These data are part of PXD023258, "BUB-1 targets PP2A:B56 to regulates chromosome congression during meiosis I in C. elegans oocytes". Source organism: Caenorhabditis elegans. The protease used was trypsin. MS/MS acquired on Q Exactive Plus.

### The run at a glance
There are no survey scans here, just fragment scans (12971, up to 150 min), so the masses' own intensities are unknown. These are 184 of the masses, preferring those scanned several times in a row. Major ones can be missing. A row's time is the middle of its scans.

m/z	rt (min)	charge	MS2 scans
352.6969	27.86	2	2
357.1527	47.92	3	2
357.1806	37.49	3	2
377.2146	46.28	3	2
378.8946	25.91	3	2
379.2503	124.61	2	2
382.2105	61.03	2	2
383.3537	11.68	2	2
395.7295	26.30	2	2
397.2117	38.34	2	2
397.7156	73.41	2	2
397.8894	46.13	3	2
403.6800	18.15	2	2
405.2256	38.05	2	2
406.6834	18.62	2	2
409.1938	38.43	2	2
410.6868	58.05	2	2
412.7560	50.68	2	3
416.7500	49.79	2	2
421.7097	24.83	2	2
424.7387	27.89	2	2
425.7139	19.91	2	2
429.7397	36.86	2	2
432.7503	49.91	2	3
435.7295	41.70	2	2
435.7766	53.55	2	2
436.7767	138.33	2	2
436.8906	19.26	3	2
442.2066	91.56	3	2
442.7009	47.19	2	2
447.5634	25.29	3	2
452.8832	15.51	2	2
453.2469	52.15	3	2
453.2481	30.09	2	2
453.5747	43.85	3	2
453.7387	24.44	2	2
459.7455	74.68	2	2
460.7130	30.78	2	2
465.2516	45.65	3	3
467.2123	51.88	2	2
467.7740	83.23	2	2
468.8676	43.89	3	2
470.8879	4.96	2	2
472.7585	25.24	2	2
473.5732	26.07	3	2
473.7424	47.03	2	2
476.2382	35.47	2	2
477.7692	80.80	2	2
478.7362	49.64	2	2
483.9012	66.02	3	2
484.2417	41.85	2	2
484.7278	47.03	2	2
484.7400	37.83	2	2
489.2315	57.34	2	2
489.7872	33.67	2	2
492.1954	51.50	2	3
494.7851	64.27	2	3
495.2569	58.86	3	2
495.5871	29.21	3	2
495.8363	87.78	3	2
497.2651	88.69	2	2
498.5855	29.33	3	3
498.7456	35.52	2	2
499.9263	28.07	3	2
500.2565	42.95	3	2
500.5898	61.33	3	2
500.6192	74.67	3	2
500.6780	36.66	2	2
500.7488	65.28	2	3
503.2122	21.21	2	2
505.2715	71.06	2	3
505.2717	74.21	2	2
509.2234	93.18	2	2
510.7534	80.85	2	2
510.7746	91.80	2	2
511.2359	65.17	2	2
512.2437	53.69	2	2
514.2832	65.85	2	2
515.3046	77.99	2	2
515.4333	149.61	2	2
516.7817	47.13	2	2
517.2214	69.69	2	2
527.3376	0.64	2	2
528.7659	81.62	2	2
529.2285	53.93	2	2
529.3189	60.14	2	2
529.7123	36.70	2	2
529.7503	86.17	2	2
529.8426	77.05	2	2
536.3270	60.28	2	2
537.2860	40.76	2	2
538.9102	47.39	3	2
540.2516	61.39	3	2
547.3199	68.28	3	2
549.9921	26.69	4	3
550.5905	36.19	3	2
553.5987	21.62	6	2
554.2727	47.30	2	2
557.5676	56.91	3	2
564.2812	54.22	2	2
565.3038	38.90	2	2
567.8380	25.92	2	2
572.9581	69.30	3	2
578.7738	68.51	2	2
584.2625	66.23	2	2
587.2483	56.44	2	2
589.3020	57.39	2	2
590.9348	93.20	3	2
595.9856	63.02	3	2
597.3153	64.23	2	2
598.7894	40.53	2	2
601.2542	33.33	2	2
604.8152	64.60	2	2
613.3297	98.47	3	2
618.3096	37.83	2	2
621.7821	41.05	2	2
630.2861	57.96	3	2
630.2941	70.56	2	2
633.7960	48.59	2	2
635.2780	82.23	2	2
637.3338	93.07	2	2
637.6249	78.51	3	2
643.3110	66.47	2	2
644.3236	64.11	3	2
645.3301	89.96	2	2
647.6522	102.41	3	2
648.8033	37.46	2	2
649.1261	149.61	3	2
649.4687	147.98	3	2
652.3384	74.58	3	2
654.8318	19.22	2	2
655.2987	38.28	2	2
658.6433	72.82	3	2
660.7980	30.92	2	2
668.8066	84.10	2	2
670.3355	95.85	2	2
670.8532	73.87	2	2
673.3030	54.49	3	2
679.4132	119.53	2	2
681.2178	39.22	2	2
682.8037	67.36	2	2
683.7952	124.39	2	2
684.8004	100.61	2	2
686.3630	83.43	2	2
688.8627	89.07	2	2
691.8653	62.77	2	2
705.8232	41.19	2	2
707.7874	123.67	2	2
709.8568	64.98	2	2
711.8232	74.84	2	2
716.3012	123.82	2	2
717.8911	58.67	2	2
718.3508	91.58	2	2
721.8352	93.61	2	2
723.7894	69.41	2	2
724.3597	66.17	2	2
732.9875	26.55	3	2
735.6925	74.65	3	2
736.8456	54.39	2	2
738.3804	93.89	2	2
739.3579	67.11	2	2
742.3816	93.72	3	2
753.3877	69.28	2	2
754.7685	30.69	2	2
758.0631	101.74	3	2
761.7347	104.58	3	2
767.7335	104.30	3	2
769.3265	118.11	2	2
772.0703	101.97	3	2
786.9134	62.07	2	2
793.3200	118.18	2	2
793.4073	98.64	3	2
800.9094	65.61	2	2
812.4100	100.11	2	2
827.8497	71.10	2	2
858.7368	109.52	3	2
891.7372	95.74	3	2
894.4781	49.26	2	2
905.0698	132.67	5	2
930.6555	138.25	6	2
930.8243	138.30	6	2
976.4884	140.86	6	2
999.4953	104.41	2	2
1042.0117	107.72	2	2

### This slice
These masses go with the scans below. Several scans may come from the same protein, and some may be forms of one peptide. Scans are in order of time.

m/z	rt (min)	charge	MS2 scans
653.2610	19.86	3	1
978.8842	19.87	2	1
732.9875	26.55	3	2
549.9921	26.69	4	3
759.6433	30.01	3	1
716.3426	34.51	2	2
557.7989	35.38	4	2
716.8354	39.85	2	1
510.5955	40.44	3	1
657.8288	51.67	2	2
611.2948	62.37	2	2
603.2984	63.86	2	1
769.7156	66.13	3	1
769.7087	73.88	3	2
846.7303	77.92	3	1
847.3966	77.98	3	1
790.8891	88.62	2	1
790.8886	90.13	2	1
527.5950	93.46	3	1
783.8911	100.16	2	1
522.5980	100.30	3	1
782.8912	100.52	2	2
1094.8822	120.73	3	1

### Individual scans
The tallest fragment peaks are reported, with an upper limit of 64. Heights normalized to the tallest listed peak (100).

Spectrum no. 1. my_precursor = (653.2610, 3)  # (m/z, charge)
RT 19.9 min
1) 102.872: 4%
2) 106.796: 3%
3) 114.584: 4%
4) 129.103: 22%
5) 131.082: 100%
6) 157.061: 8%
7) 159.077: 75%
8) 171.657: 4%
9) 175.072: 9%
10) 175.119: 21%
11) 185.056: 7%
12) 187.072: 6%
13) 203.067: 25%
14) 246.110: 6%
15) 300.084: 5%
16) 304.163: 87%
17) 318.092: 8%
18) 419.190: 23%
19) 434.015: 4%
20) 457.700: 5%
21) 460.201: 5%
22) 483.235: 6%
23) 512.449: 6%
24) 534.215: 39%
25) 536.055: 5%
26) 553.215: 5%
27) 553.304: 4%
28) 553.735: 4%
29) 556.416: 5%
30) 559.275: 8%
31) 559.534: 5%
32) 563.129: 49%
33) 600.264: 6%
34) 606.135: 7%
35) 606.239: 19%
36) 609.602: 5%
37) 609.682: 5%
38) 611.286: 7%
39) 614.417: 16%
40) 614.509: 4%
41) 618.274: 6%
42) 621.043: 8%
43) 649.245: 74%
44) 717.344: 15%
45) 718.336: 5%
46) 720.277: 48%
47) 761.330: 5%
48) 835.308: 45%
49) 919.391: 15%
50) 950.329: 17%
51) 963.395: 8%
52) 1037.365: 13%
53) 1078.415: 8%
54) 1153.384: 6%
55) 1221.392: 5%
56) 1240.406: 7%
Sequences that fit:
  SASEKDVSDSDDADDDER selected as M+2 - firm
Source protein: Mitotic checkpoint serine/threonine-protein kinase bub-1 (bub-1, Q21776)
Labelled peaks:
175.12	y1
304.16	y2
419.19	y3
534.22	y4
649.25	y5
720.28	y6
835.31	y7
950.33	y8
1037.37	y9
159.08	b2
246.11	b3
618.27	b6
717.34	b7
919.39	b9
460.20	b9++
600.26	b6-H2O
131.08	a2
175.07	internal SD-CO
185.06	internal SD-H2O
187.07	internal DA
203.07	internal SD
300.08	internal DSD-H2O
318.09	internal DSD

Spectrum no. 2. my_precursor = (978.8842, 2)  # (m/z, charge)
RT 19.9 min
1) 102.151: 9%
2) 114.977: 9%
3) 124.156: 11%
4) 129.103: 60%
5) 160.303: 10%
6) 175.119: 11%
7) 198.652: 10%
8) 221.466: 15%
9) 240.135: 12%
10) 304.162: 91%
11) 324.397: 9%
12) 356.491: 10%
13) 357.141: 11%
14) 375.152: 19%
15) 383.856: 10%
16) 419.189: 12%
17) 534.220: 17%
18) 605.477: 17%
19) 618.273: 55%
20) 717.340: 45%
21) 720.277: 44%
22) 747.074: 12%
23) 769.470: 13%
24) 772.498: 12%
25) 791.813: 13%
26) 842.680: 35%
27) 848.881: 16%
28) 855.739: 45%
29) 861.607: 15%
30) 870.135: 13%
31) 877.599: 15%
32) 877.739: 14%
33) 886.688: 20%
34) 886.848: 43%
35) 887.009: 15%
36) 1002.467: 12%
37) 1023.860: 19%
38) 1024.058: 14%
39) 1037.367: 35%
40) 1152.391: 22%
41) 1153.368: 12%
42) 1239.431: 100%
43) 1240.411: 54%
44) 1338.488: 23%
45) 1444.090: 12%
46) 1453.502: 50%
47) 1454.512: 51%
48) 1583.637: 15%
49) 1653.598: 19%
Sequences that fit:
  SASEKDVSDSDDADDDER selected as M+1 - firm
Source protein: Mitotic checkpoint serine/threonine-protein kinase bub-1 (bub-1, Q21776)
Labelled peaks:
175.12	y1
304.16	y2
419.19	y3
534.22	y4
720.28	y6
1037.37	y9
1152.39	y10
1239.43	y11
1338.49	y12
1453.50	y13
375.15	b4
618.27	b6
717.34	b7
357.14	b4-H2O
1454.51	y13 iso1

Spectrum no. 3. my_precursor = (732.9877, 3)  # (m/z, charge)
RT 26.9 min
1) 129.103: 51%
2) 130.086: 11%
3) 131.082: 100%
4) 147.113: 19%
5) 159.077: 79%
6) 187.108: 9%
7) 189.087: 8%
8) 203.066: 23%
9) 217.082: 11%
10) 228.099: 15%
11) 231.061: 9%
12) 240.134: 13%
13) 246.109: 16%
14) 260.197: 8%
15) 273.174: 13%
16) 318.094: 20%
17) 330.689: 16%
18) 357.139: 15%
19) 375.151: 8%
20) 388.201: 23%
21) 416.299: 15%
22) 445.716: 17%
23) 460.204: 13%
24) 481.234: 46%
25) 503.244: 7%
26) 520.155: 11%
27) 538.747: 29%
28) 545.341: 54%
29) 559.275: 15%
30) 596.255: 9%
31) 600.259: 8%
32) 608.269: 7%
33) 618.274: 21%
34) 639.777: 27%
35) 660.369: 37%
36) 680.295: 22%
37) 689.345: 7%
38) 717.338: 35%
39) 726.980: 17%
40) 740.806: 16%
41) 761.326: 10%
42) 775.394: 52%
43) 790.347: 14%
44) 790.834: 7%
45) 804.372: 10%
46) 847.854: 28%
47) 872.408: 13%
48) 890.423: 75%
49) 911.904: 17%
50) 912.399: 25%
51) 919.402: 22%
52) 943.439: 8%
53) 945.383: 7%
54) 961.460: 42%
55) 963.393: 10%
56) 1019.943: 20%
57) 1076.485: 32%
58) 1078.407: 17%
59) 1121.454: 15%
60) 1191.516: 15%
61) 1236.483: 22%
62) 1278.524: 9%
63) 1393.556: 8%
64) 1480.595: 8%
Sequences that fit:
  SASEKDVSDSDDADDDERLK - firm
Source protein: Mitotic checkpoint serine/threonine-protein kinase bub-1 (bub-1, Q21776)
Labelled peaks:
147.11	y1
260.20	y2
416.30	y3
545.34	y4
273.17	y4++
660.37	y5
330.69	y5++
775.39	y6
388.20	y6++
890.42	y7
445.72	y7++
961.46	y8
481.23	y8++
1076.49	y9
538.75	y9++
1191.52	y10
596.26	y10++
639.78	y11++
1480.60	y13
740.81	y13++
790.35	y14++
847.85	y15++
911.90	y16++
1019.94	y18++
680.30	y18+++
159.08	b2
246.11	b3
375.15	b4
503.24	b5
618.27	b6
717.34	b7
804.37	b8
919.40	b9
460.20	b9++
1121.45	b11
1236.48	b12
129.10	y1-H2O
130.09	y1-NH3
872.41	y7-H2O
228.10	b3-H2O
357.14	b4-H2O
600.26	b6-H2O
131.08	a2
689.35	a7
726.98	parent-H2O+++
187.11	internal VS
189.09	internal SE-CO
203.07	internal SD
217.08	internal SE
231.06	internal DD
318.09	internal DSD
912.40	y16++ iso1

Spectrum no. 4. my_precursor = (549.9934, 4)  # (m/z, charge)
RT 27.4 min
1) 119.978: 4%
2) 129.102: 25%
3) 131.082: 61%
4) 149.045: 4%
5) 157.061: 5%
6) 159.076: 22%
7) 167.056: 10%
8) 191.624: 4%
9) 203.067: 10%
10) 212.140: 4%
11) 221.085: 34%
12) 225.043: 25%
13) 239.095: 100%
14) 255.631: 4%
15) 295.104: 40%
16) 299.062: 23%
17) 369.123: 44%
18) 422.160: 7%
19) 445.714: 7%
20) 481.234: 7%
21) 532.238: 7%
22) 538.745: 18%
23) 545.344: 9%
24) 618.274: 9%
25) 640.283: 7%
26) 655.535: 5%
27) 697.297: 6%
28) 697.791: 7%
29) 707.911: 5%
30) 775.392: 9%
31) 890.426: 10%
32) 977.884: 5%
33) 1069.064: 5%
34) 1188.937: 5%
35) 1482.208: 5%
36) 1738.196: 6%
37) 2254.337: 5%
The same neutral mass as scan 3, in a different charge state. Shared peaks include scan 3's b2, b6, y4, y6, y7, y7++, y8++ and y9++.
Sequences that fit:
  SASEKDVSDSDDADDDERLK - good
Source protein: Mitotic checkpoint serine/threonine-protein kinase bub-1 (bub-1, Q21776)
Labelled peaks:
545.34	y4
775.39	y6
890.43	y7
445.71	y7++
481.23	y8++
538.75	y9++
697.30	y12++
159.08	b2
618.27	b6
129.10	y1-H2O
131.08	a2

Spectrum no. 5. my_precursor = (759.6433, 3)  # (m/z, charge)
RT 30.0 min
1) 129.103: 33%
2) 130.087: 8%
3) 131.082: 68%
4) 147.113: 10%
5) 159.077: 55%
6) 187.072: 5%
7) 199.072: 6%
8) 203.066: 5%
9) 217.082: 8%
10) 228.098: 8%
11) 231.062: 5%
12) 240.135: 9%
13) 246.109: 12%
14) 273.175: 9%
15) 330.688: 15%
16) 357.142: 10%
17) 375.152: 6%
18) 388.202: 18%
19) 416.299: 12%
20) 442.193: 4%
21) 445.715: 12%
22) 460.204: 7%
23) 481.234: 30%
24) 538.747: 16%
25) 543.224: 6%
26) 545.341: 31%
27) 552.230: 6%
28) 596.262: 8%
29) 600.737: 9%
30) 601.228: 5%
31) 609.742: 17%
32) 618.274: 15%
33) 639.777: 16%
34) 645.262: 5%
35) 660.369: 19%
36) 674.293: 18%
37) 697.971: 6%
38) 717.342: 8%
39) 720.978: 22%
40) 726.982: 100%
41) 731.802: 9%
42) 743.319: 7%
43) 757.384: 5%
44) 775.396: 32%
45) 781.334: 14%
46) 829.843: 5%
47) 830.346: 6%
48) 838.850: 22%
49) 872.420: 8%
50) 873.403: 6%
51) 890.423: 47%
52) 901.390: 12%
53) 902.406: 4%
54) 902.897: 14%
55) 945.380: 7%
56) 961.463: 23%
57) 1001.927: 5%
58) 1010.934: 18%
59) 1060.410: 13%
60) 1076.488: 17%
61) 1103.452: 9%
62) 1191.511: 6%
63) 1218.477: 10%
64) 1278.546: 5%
Relative to scan 4, the neutral mass is about 79.96 Da heavier. Shared peaks include that scan's b2, b6, y4, y6, y7, y7++, y8++ and y9++.
Sequences that fit:
  SASEKDVS[Phospho]DSDDADDDERLK - firm
Source protein: Mitotic checkpoint serine/threonine-protein kinase bub-1 (bub-1, Q21776)
Labelled peaks:
147.11	y1
416.30	y3
545.34	y4
273.18	y4++
660.37	y5
330.69	y5++
775.40	y6
388.20	y6++
890.42	y7
445.72	y7++
961.46	y8
481.23	y8++
1076.49	y9
538.75	y9++
1191.51	y10
596.26	y10++
1278.55	y11
639.78	y11++
159.08	b2
246.11	b3
375.15	b4
618.27	b6
717.34	b7
129.10	y1-H2O
130.09	y1-NH3
757.38	y6-H2O
872.42	y7-H2O
873.40	y7-NH3
731.80	y13-H3PO4++
781.33	y14-H3PO4++
838.85	y15-H3PO4++
902.90	y16-H3PO4++
1010.93	y18-H3PO4++
228.10	b3-H2O
357.14	b4-H2O
901.39	b9-H3PO4
1103.45	b11-H3PO4
552.23	b11-H3PO4++
1218.48	b12-H3PO4
609.74	b12-H3PO4++
645.26	b13-H3PO4++
131.08	a2
726.98	parent-H3PO4+++
187.07	internal DA
199.07	internal SE-H2O
203.07	internal DS
217.08	internal SE
231.06	internal DD
460.20	internal SEKD

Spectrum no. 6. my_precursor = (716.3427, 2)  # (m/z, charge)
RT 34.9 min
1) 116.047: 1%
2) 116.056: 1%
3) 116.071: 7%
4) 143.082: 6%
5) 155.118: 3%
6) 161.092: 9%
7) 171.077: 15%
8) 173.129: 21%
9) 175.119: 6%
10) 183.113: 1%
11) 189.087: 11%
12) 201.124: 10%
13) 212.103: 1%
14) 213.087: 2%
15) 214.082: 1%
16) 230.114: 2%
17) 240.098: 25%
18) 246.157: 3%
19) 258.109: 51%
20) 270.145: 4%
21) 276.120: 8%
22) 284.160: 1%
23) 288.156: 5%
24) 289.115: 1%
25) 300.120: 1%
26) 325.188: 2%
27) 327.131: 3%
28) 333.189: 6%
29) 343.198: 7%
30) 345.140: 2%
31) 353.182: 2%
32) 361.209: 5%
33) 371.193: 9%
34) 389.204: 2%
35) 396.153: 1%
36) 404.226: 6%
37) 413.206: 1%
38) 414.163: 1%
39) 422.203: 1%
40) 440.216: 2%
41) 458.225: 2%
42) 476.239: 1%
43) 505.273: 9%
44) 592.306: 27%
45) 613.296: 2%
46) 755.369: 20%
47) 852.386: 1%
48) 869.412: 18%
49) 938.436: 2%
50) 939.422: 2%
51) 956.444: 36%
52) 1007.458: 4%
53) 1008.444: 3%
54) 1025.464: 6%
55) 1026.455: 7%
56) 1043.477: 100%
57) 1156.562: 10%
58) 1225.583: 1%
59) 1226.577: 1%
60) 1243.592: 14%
Sequences that fit:
  STSISSNYSTASAR - firm
Source protein: Mitotic checkpoint serine/threonine-protein kinase bub-1 (bub-1, Q21776)
Labelled peaks:
175.12	y1
246.16	y2
333.19	y3
404.23	y4
505.27	y5
592.31	y6
755.37	y7
869.41	y8
956.44	y9
1043.48	y10
1156.56	y11
1243.59	y12
189.09	b2
276.12	b3
389.20	b4
476.24	b5
852.39	y8-NH3
938.44	y9-H2O
939.42	y9-NH3
1025.46	y10-H2O
1026.46	y10-NH3
1225.58	y12-H2O
1226.58	y12-NH3
613.30	y12-H2O++
171.08	b2-H2O
258.11	b3-H2O
371.19	b4-H2O
458.23	b5-H2O
161.09	a2
361.21	a4
173.13	internal SI-CO
183.11	internal SI-H2O
201.12	internal SI
212.10	internal ASA-H2O
230.11	internal ASA
270.15	internal SIS-H2O
288.16	internal SIS
289.12	internal SSN

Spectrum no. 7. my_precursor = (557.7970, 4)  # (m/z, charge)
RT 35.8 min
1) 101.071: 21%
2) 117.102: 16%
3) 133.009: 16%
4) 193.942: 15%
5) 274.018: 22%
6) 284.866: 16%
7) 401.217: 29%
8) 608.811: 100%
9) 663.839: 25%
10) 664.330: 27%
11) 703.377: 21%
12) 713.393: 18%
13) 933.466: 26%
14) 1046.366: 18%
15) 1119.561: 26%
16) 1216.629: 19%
Sequences that fit:
  KSLAANQAVQPSVTESSKPER selected as M+1 - speculative
  KSLAANQAVQ[Deamidated]PSVTESSKPER - speculative
  KSLAAN[Deamidated]QAVQPSVTESSKPER - speculative
Either deamidation, or the instrument picked a heavier isotope.
Source protein: Mitotic checkpoint serine/threonine-protein kinase bub-1 (bub-1, Q21776)
Labelled peaks (top candidate):
401.22	y3
703.38	y6
933.47	y8
1119.56	y10
1216.63	y11
608.81	y11++
713.39	b7
663.84	y12-H2O++
664.33	y12-NH3++
101.07	immonium Q

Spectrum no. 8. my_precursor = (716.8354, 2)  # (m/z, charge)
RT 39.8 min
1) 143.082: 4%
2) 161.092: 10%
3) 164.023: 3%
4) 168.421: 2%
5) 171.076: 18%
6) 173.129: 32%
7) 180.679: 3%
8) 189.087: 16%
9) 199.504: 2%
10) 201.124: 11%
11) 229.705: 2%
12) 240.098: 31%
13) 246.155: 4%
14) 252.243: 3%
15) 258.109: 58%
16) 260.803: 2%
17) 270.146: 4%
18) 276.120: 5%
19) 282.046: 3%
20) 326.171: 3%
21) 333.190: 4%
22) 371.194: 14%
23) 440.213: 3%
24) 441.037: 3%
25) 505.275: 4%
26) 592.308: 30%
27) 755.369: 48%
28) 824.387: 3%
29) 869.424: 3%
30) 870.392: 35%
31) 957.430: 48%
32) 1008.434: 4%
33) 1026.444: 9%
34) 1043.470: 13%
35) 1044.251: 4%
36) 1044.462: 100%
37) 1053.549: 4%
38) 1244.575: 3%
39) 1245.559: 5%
Relative to scan 6, this peptide measures about 0.99 Da heavier. The peaks in common include that scan's b2, b3, y2, y3, y5, y6 and y7. Moved by the same mass: scan 6's y8 to 870.39, y9 to 957.43, y10 to 1044.46, y12 to 1244.58.
Sequences that fit:
  STSISSN[Deamidated]YSTASAR - firm
Source protein: Mitotic checkpoint serine/threonine-protein kinase bub-1 (bub-1, Q21776)
Labelled peaks:
246.16	y2
333.19	y3
505.28	y5
592.31	y6
755.37	y7
870.39	y8
957.43	y9
1044.46	y10
1244.58	y12
189.09	b2
276.12	b3
1026.44	y10-H2O
171.08	b2-H2O
258.11	b3-H2O
371.19	b4-H2O
161.09	a2
173.13	internal SI-CO
201.12	internal SI

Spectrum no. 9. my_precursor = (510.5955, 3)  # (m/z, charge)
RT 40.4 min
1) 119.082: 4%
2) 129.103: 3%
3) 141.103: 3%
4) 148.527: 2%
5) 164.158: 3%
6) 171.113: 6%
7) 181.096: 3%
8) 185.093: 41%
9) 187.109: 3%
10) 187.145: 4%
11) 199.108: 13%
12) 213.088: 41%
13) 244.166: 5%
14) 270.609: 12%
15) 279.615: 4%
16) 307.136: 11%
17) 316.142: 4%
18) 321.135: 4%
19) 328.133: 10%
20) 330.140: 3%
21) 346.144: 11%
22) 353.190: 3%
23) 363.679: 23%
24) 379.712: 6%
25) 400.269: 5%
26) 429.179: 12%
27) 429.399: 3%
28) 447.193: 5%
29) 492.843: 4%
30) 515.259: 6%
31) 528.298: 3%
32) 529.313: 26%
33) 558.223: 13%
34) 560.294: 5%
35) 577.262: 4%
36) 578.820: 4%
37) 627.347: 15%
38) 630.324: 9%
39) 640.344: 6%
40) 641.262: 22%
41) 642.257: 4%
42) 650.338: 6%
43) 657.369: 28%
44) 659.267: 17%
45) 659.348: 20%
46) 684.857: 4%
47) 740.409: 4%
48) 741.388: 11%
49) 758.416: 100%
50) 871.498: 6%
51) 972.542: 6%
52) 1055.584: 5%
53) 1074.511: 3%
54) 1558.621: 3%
Sequences that fit:
  PDPTM[Oxidation]TITQERPK - firm
Source protein: Mitotic checkpoint serine/threonine-protein kinase bub-1 (bub-1, Q21776)
Labelled peaks:
244.17	y2
400.27	y3
529.31	y4
657.37	y5
758.42	y6
379.71	y6++
871.50	y7
972.54	y8
560.29	y9++
659.35	y11++
213.09	b2
558.22	b5
659.27	b6
129.10	y1-H2O
640.34	y5-NH3
740.41	y6-H2O
741.39	y6-NH3
1055.58	y9-CH4SO
528.30	y9-CH4SO++
627.35	y11-CH4SO++
650.34	y11-H2O++
641.26	b6-H2O
185.09	a2
171.11	internal PT-CO
181.10	internal PT-H2O
199.11	internal PT
328.13	internal PTM[Oxidation]-H2O
346.14	internal PTM[Oxidation]
447.19	internal PTM[Oxidation]T
515.26	internal TQER

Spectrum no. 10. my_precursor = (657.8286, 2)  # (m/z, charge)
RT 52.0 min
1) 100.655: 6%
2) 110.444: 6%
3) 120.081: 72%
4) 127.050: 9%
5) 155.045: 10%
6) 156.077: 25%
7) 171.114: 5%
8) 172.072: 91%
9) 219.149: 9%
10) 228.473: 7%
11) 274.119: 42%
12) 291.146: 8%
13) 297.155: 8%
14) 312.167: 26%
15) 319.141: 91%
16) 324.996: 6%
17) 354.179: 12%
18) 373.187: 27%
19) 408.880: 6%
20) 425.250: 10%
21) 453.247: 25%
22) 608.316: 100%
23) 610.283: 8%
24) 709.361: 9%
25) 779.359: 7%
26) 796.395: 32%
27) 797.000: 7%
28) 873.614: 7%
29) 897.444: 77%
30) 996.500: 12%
Sequences that fit:
  GNFVTSTPAQGVH - firm
Source protein: Mitotic checkpoint serine/threonine-protein kinase bub-1 (bub-1, Q21776)
Labelled peaks:
156.08	y1
312.17	y3
608.32	y6
709.36	y7
796.40	y8
897.44	y9
172.07	b2
319.14	b3
155.05	b2-NH3
291.15	a3
297.16	internal PAQ
354.18	internal PAQG
453.25	internal PAQGV
120.08	immonium F

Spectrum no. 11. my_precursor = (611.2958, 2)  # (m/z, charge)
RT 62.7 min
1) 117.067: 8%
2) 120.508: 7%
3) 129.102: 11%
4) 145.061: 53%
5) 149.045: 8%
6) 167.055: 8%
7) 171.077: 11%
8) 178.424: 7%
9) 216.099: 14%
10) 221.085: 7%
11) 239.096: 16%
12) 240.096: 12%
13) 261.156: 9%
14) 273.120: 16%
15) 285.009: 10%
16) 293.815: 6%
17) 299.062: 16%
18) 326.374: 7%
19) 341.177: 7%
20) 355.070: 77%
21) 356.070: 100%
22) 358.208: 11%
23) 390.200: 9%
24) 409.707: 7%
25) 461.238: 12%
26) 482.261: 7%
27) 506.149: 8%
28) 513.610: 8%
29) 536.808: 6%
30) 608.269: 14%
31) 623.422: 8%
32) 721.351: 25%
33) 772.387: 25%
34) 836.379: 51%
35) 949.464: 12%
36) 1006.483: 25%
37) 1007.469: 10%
Sequences that fit:
  SGAGLDLM[Oxidation]AENK - firm
Source protein: Mitotic checkpoint serine/threonine-protein kinase bub-1 (bub-1, Q21776)
Labelled peaks:
261.16	y2
390.20	y3
461.24	y4
608.27	y5
721.35	y6
836.38	y7
949.46	y8
1006.48	y9
145.06	b2
216.10	b3
273.12	b4
129.10	y1-H2O
772.39	y7-CH4SO
117.07	a2

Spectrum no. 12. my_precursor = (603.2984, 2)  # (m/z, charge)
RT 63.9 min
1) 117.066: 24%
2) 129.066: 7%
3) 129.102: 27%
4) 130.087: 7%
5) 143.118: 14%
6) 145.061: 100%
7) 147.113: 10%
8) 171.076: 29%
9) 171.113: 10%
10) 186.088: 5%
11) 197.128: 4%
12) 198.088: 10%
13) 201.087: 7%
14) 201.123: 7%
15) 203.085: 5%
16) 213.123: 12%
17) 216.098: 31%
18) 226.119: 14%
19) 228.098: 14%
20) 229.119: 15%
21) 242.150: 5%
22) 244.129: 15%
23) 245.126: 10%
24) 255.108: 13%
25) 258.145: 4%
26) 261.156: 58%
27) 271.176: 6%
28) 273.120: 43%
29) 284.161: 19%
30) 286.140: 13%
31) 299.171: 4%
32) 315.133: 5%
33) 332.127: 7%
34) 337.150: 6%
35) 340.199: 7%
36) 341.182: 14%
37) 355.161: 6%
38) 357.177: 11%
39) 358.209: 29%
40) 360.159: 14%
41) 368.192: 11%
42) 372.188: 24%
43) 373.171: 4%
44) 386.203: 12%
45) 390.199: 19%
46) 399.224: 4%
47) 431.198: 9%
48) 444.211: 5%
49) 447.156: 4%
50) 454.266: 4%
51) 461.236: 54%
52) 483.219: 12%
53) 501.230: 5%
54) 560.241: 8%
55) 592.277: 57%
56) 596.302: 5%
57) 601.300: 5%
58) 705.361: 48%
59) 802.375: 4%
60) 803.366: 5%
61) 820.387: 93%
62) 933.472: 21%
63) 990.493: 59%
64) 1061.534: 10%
Compared with scan 11, the neutral mass is about 15.99 Da lighter. The peaks in common include that scan's b2, b3, b4, y2, y3 and y4. Moved by the same mass: scan 11's y5 to 592.28, y6 to 705.36, y7 to 820.39, y8 to 933.47, y9 to 990.49.
Sequences that fit:
  SGAGLDLMAENK - firm
Source protein: Mitotic checkpoint serine/threonine-protein kinase bub-1 (bub-1, Q21776)
Labelled peaks:
147.11	y1
261.16	y2
390.20	y3
461.24	y4
592.28	y5
705.36	y6
820.39	y7
933.47	y8
990.49	y9
1061.53	y10
145.06	b2
216.10	b3
273.12	b4
386.20	b5
501.23	b6
129.10	y1-H2O
130.09	y1-NH3
244.13	y2-NH3
372.19	y3-H2O
373.17	y3-NH3
444.21	y4-NH3
802.38	y7-H2O
803.37	y7-NH3
198.09	b3-H2O
255.11	b4-H2O
368.19	b5-H2O
483.22	b6-H2O
596.30	b7-H2O
117.07	a2
245.13	a4
358.21	a5
129.07	internal GA
143.12	internal GL-CO
171.11	internal GL
186.09	internal GAG
201.09	internal AE
201.12	internal LD-CO
203.09	internal MA
229.12	internal LD
242.15	internal AGL
286.14	internal GLD
299.17	internal GAGL
315.13	internal AEN
332.13	internal MAE
357.18	internal AGLD
360.16	internal DLM
399.22	internal GLDL
431.20	internal DLMA

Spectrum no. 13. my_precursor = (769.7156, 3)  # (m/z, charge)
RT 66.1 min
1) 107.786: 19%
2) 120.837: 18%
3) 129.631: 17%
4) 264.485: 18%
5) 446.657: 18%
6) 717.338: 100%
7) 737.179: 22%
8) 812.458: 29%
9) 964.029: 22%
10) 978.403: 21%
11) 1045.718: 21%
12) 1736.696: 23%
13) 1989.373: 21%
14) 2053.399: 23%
Sequences that fit:
  KVSNGLNVVYDEAAEPEESQK selected as M+1 - tentative
Source protein: Mitotic checkpoint serine/threonine-protein kinase bub-1 (bub-1, Q21776), if the peptide is right
Labelled peaks:
717.34	y6
812.46	b8

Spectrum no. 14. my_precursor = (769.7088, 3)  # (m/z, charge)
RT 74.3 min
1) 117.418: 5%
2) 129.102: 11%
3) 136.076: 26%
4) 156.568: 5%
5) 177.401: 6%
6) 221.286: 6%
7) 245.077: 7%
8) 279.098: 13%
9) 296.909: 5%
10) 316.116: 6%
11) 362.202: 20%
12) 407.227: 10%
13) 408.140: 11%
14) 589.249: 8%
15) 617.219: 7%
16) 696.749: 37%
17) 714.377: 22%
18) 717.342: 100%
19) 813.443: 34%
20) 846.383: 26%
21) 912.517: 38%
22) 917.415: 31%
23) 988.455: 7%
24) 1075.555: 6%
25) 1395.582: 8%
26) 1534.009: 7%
Sequences that fit:
  KVSN[Deamidated]GLNVVYDEAAEPEESQK - fair
  KVSNGLN[Deamidated]VVYDEAAEPEESQK - speculative
Same sequence; the site is what is uncertain.
Source protein: Mitotic checkpoint serine/threonine-protein kinase bub-1 (bub-1, Q21776)
Labelled peaks (top candidate):
362.20	y3
717.34	y6
846.38	y7
917.42	y8
988.46	y9
1395.58	y12
714.38	b7
813.44	b8
407.23	b8++
912.52	b9
129.10	y1-H2O
245.08	internal DE
279.10	internal YD
316.12	internal DEA
408.14	internal YDE
136.08	immonium Y

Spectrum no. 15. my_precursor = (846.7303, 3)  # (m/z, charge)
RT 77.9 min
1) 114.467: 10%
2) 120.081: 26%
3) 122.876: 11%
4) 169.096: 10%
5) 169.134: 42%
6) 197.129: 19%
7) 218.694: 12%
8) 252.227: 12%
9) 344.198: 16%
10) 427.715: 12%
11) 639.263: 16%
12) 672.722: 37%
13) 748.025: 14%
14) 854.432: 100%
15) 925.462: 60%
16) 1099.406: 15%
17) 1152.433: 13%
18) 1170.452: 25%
Sequences that fit:
  EEESTHEQEAPVFVAPTSSTFSK selected as M+1 - tentative
Source protein: Mitotic checkpoint serine/threonine-protein kinase bub-1 (bub-1, Q21776), if the peptide is right
Labelled peaks:
854.43	y8
427.72	y8++
925.46	y9
1099.41	b9
1170.45	b10
1152.43	b10-H2O
169.10	internal AP
169.13	internal PV-CO
197.13	internal PV
344.20	internal PVF
120.08	immonium F

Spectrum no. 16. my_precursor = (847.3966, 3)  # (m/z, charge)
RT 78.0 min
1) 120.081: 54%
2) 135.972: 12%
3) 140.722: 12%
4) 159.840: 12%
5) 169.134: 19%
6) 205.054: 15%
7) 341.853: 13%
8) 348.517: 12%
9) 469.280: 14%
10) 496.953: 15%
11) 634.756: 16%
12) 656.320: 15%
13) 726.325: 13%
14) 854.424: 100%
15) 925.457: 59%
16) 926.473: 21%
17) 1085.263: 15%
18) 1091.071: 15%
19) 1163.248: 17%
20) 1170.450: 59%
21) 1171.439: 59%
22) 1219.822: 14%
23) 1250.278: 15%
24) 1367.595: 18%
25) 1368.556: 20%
Sequences that fit:
  EEESTHEQ[Deamidated]EAPVFVAPTSSTFSK selected as M+2 - tentative
  EEESTHEQEAPVFVAPTSSTFSK selected as M+3 - speculative
Either deamidation, or the instrument picked a heavier isotope.
Source protein: Mitotic checkpoint serine/threonine-protein kinase bub-1 (bub-1, Q21776), if the peptide is right
Labelled peaks (top candidate):
656.32	y6
854.42	y8
925.46	y9
1171.44	b10
634.76	b11++
120.08	immonium F

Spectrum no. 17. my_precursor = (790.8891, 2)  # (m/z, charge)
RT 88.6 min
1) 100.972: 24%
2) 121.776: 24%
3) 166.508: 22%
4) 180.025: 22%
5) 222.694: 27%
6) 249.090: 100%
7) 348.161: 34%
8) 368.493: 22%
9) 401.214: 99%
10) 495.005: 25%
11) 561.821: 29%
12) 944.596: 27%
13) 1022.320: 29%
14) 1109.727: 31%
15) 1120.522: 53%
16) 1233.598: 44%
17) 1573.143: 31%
Sequences that fit:
  TM[Oxidation]VLGDDSVFVPER - good
Source protein: Mitotic checkpoint serine/threonine-protein kinase bub-1 (bub-1, Q21776)
Labelled peaks:
401.21	y3
1120.52	y10
1233.60	y11
249.09	b2
348.16	b3

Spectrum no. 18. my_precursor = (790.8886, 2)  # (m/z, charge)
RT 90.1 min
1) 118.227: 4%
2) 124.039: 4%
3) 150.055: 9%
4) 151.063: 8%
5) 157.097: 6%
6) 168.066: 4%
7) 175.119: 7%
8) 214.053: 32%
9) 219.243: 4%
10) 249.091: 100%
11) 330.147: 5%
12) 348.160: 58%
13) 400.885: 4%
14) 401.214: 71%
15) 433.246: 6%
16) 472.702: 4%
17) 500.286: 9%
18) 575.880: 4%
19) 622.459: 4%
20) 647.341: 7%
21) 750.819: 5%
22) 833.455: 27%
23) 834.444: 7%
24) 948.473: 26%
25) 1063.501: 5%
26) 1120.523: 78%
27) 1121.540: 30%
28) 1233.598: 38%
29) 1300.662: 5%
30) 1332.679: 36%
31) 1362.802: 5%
Same precursor as scan 17, but 2 min later. The peaks in common include scan 17's b2, b3, y3, y10 and y11.
Sequences that fit:
  TM[Oxidation]VLGDDSVFVPER - firm
Source protein: Mitotic checkpoint serine/threonine-protein kinase bub-1 (bub-1, Q21776)
Labelled peaks:
175.12	y1
401.21	y3
500.29	y4
647.34	y5
833.46	y7
948.47	y8
1063.50	y9
1120.52	y10
1233.60	y11
1332.68	y12
249.09	b2
348.16	b3
330.15	b3-H2O
433.25	internal SVFV

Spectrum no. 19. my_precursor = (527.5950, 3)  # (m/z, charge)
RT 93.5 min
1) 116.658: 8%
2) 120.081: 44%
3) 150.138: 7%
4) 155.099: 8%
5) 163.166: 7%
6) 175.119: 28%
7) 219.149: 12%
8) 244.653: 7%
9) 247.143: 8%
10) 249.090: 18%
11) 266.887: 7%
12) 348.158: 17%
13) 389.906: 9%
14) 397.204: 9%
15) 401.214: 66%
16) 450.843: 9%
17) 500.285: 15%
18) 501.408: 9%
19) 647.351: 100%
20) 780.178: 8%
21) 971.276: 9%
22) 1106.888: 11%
The same neutral mass as scan 17, at another charge, but 5 min later. Recurring here: scan 17's b2, b3 and y3.
Sequences that fit:
  TM[Oxidation]VLGDDSVFVPER - good
Source protein: Mitotic checkpoint serine/threonine-protein kinase bub-1 (bub-1, Q21776)
Labelled peaks:
175.12	y1
401.21	y3
500.29	y4
647.35	y5
249.09	b2
348.16	b3
219.15	internal VF-CO
247.14	internal VF
120.08	immonium F

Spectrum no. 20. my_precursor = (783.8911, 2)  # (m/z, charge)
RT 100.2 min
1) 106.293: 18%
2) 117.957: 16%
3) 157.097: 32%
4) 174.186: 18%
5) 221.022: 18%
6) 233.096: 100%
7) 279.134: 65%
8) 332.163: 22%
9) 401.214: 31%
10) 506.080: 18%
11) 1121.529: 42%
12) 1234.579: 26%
Sequences that fit:
  TMVLGDDSVFVPER selected as M+2 - tentative
Source protein: Mitotic checkpoint serine/threonine-protein kinase bub-1 (bub-1, Q21776), if the peptide is right
Labelled peaks:
401.21	y3
233.10	b2
332.16	b3

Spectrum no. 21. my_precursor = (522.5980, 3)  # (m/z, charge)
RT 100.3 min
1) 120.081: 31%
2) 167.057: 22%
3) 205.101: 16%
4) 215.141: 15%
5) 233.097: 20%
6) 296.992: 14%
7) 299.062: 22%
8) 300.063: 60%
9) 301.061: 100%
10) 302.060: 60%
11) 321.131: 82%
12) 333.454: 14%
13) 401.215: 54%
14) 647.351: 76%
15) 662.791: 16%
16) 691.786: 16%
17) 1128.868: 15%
Sequences that fit:
  TMVLGDDSVFVPER selected as M+1 - tentative
Source protein: Mitotic checkpoint serine/threonine-protein kinase bub-1 (bub-1, Q21776), if the peptide is right
Labelled peaks:
401.22	y3
647.35	y5
233.10	b2
205.10	a2
120.08	immonium F

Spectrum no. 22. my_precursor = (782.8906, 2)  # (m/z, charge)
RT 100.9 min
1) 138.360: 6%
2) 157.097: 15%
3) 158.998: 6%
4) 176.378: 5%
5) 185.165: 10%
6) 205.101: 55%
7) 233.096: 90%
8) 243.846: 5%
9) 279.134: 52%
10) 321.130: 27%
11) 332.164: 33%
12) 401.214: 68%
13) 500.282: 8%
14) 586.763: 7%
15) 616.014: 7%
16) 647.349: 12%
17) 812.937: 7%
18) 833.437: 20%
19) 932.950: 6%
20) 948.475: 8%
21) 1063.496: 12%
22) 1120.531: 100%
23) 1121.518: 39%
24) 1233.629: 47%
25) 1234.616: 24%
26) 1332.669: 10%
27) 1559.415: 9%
Relative to scan 18, the neutral mass is about 16.00 Da lighter. Recurring here: scan 18's y3, y4, y5, y7, y8, y9, y10 and y12. Shifted by that mass: scan 18's b2 to 233.10, b3 to 332.16.
Sequences that fit:
  TMVLGDDSVFVPER - firm
Source protein: Mitotic checkpoint serine/threonine-protein kinase bub-1 (bub-1, Q21776)
Labelled peaks:
401.21	y3
500.28	y4
647.35	y5
833.44	y7
948.48	y8
1063.50	y9
1120.53	y10
1233.63	y11
1332.67	y12
233.10	b2
332.16	b3
205.10	a2

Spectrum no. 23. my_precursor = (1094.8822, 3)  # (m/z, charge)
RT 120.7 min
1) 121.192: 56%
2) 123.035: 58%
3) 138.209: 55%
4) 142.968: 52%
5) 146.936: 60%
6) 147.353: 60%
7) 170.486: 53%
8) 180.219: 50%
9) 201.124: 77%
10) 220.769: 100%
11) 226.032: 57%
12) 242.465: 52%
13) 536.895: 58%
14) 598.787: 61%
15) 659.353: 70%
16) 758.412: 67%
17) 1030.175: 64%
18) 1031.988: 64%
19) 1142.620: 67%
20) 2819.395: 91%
Sequences that fit:
  SLATTQIVTDFSVLC[Carbamidomethyl]DPDPTM[Oxidation]TITQERPK selected as M+2 - tentative
Source protein: Mitotic checkpoint serine/threonine-protein kinase bub-1 (bub-1, Q21776), if the peptide is right
Labelled peaks:
758.41	y6
659.35	y11++
201.12	b2

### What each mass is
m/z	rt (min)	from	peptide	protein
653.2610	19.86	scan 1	SASEKDVSDSDDADDDER selected as M+2	bub-1
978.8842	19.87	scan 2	SASEKDVSDSDDADDDER selected as M+1	bub-1
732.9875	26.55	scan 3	SASEKDVSDSDDADDDERLK	bub-1
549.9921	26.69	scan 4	SASEKDVSDSDDADDDERLK	bub-1
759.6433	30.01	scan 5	SASEKDVS[Phospho]DSDDADDDERLK	bub-1
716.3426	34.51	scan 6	STSISSNYSTASAR	bub-1
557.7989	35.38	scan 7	KSLAANQAVQPSVTESSKPER selected as M+1 (uncertain)	bub-1
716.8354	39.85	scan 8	STSISSN[Deamidated]YSTASAR	bub-1
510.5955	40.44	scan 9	PDPTM[Oxidation]TITQERPK	bub-1
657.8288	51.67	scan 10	GNFVTSTPAQGVH	bub-1
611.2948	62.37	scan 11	SGAGLDLM[Oxidation]AENK	bub-1
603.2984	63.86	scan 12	SGAGLDLMAENK	bub-1
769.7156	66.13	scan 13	KVSNGLNVVYDEAAEPEESQK selected as M+1 (uncertain)	bub-1, if the peptide is right
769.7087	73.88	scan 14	KVSN[Deamidated]GLNVVYDEAAEPEESQK (site uncertain)	bub-1
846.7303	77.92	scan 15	EEESTHEQEAPVFVAPTSSTFSK selected as M+1 (uncertain)	bub-1, if the peptide is right
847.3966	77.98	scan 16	EEESTHEQ[Deamidated]EAPVFVAPTSSTFSK selected as M+2 (only a guess)	bub-1, if the peptide is right
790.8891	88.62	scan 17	TM[Oxidation]VLGDDSVFVPER	bub-1
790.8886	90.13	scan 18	TM[Oxidation]VLGDDSVFVPER	bub-1
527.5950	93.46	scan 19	TM[Oxidation]VLGDDSVFVPER	bub-1
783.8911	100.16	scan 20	TMVLGDDSVFVPER selected as M+2 (uncertain)	bub-1, if the peptide is right
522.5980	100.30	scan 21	TMVLGDDSVFVPER selected as M+1 (uncertain)	bub-1, if the peptide is right
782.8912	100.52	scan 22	TMVLGDDSVFVPER	bub-1
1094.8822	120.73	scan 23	SLATTQIVTDFSVLC[Carbamidomethyl]DPDPTM[Oxidation]TITQERPK selected as M+2 (uncertain)	bub-1, if the peptide is right

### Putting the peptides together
- Scans 1, 2, 3, 4, 5, 6, 7, 8, 9, 10, 11, 12, 14, 17, 18, 19 and 22: 9 peptides of Mitotic checkpoint serine/threonine-protein kinase bub-1 (bub-1, Q21776). These scans cover residues 334-353, 368-381, 385-396, 415-428, 445-478, 521-533 and 572-592 of its 987 residues. Scans 13, 15, 16, 20, 21 and 23 may belong here too.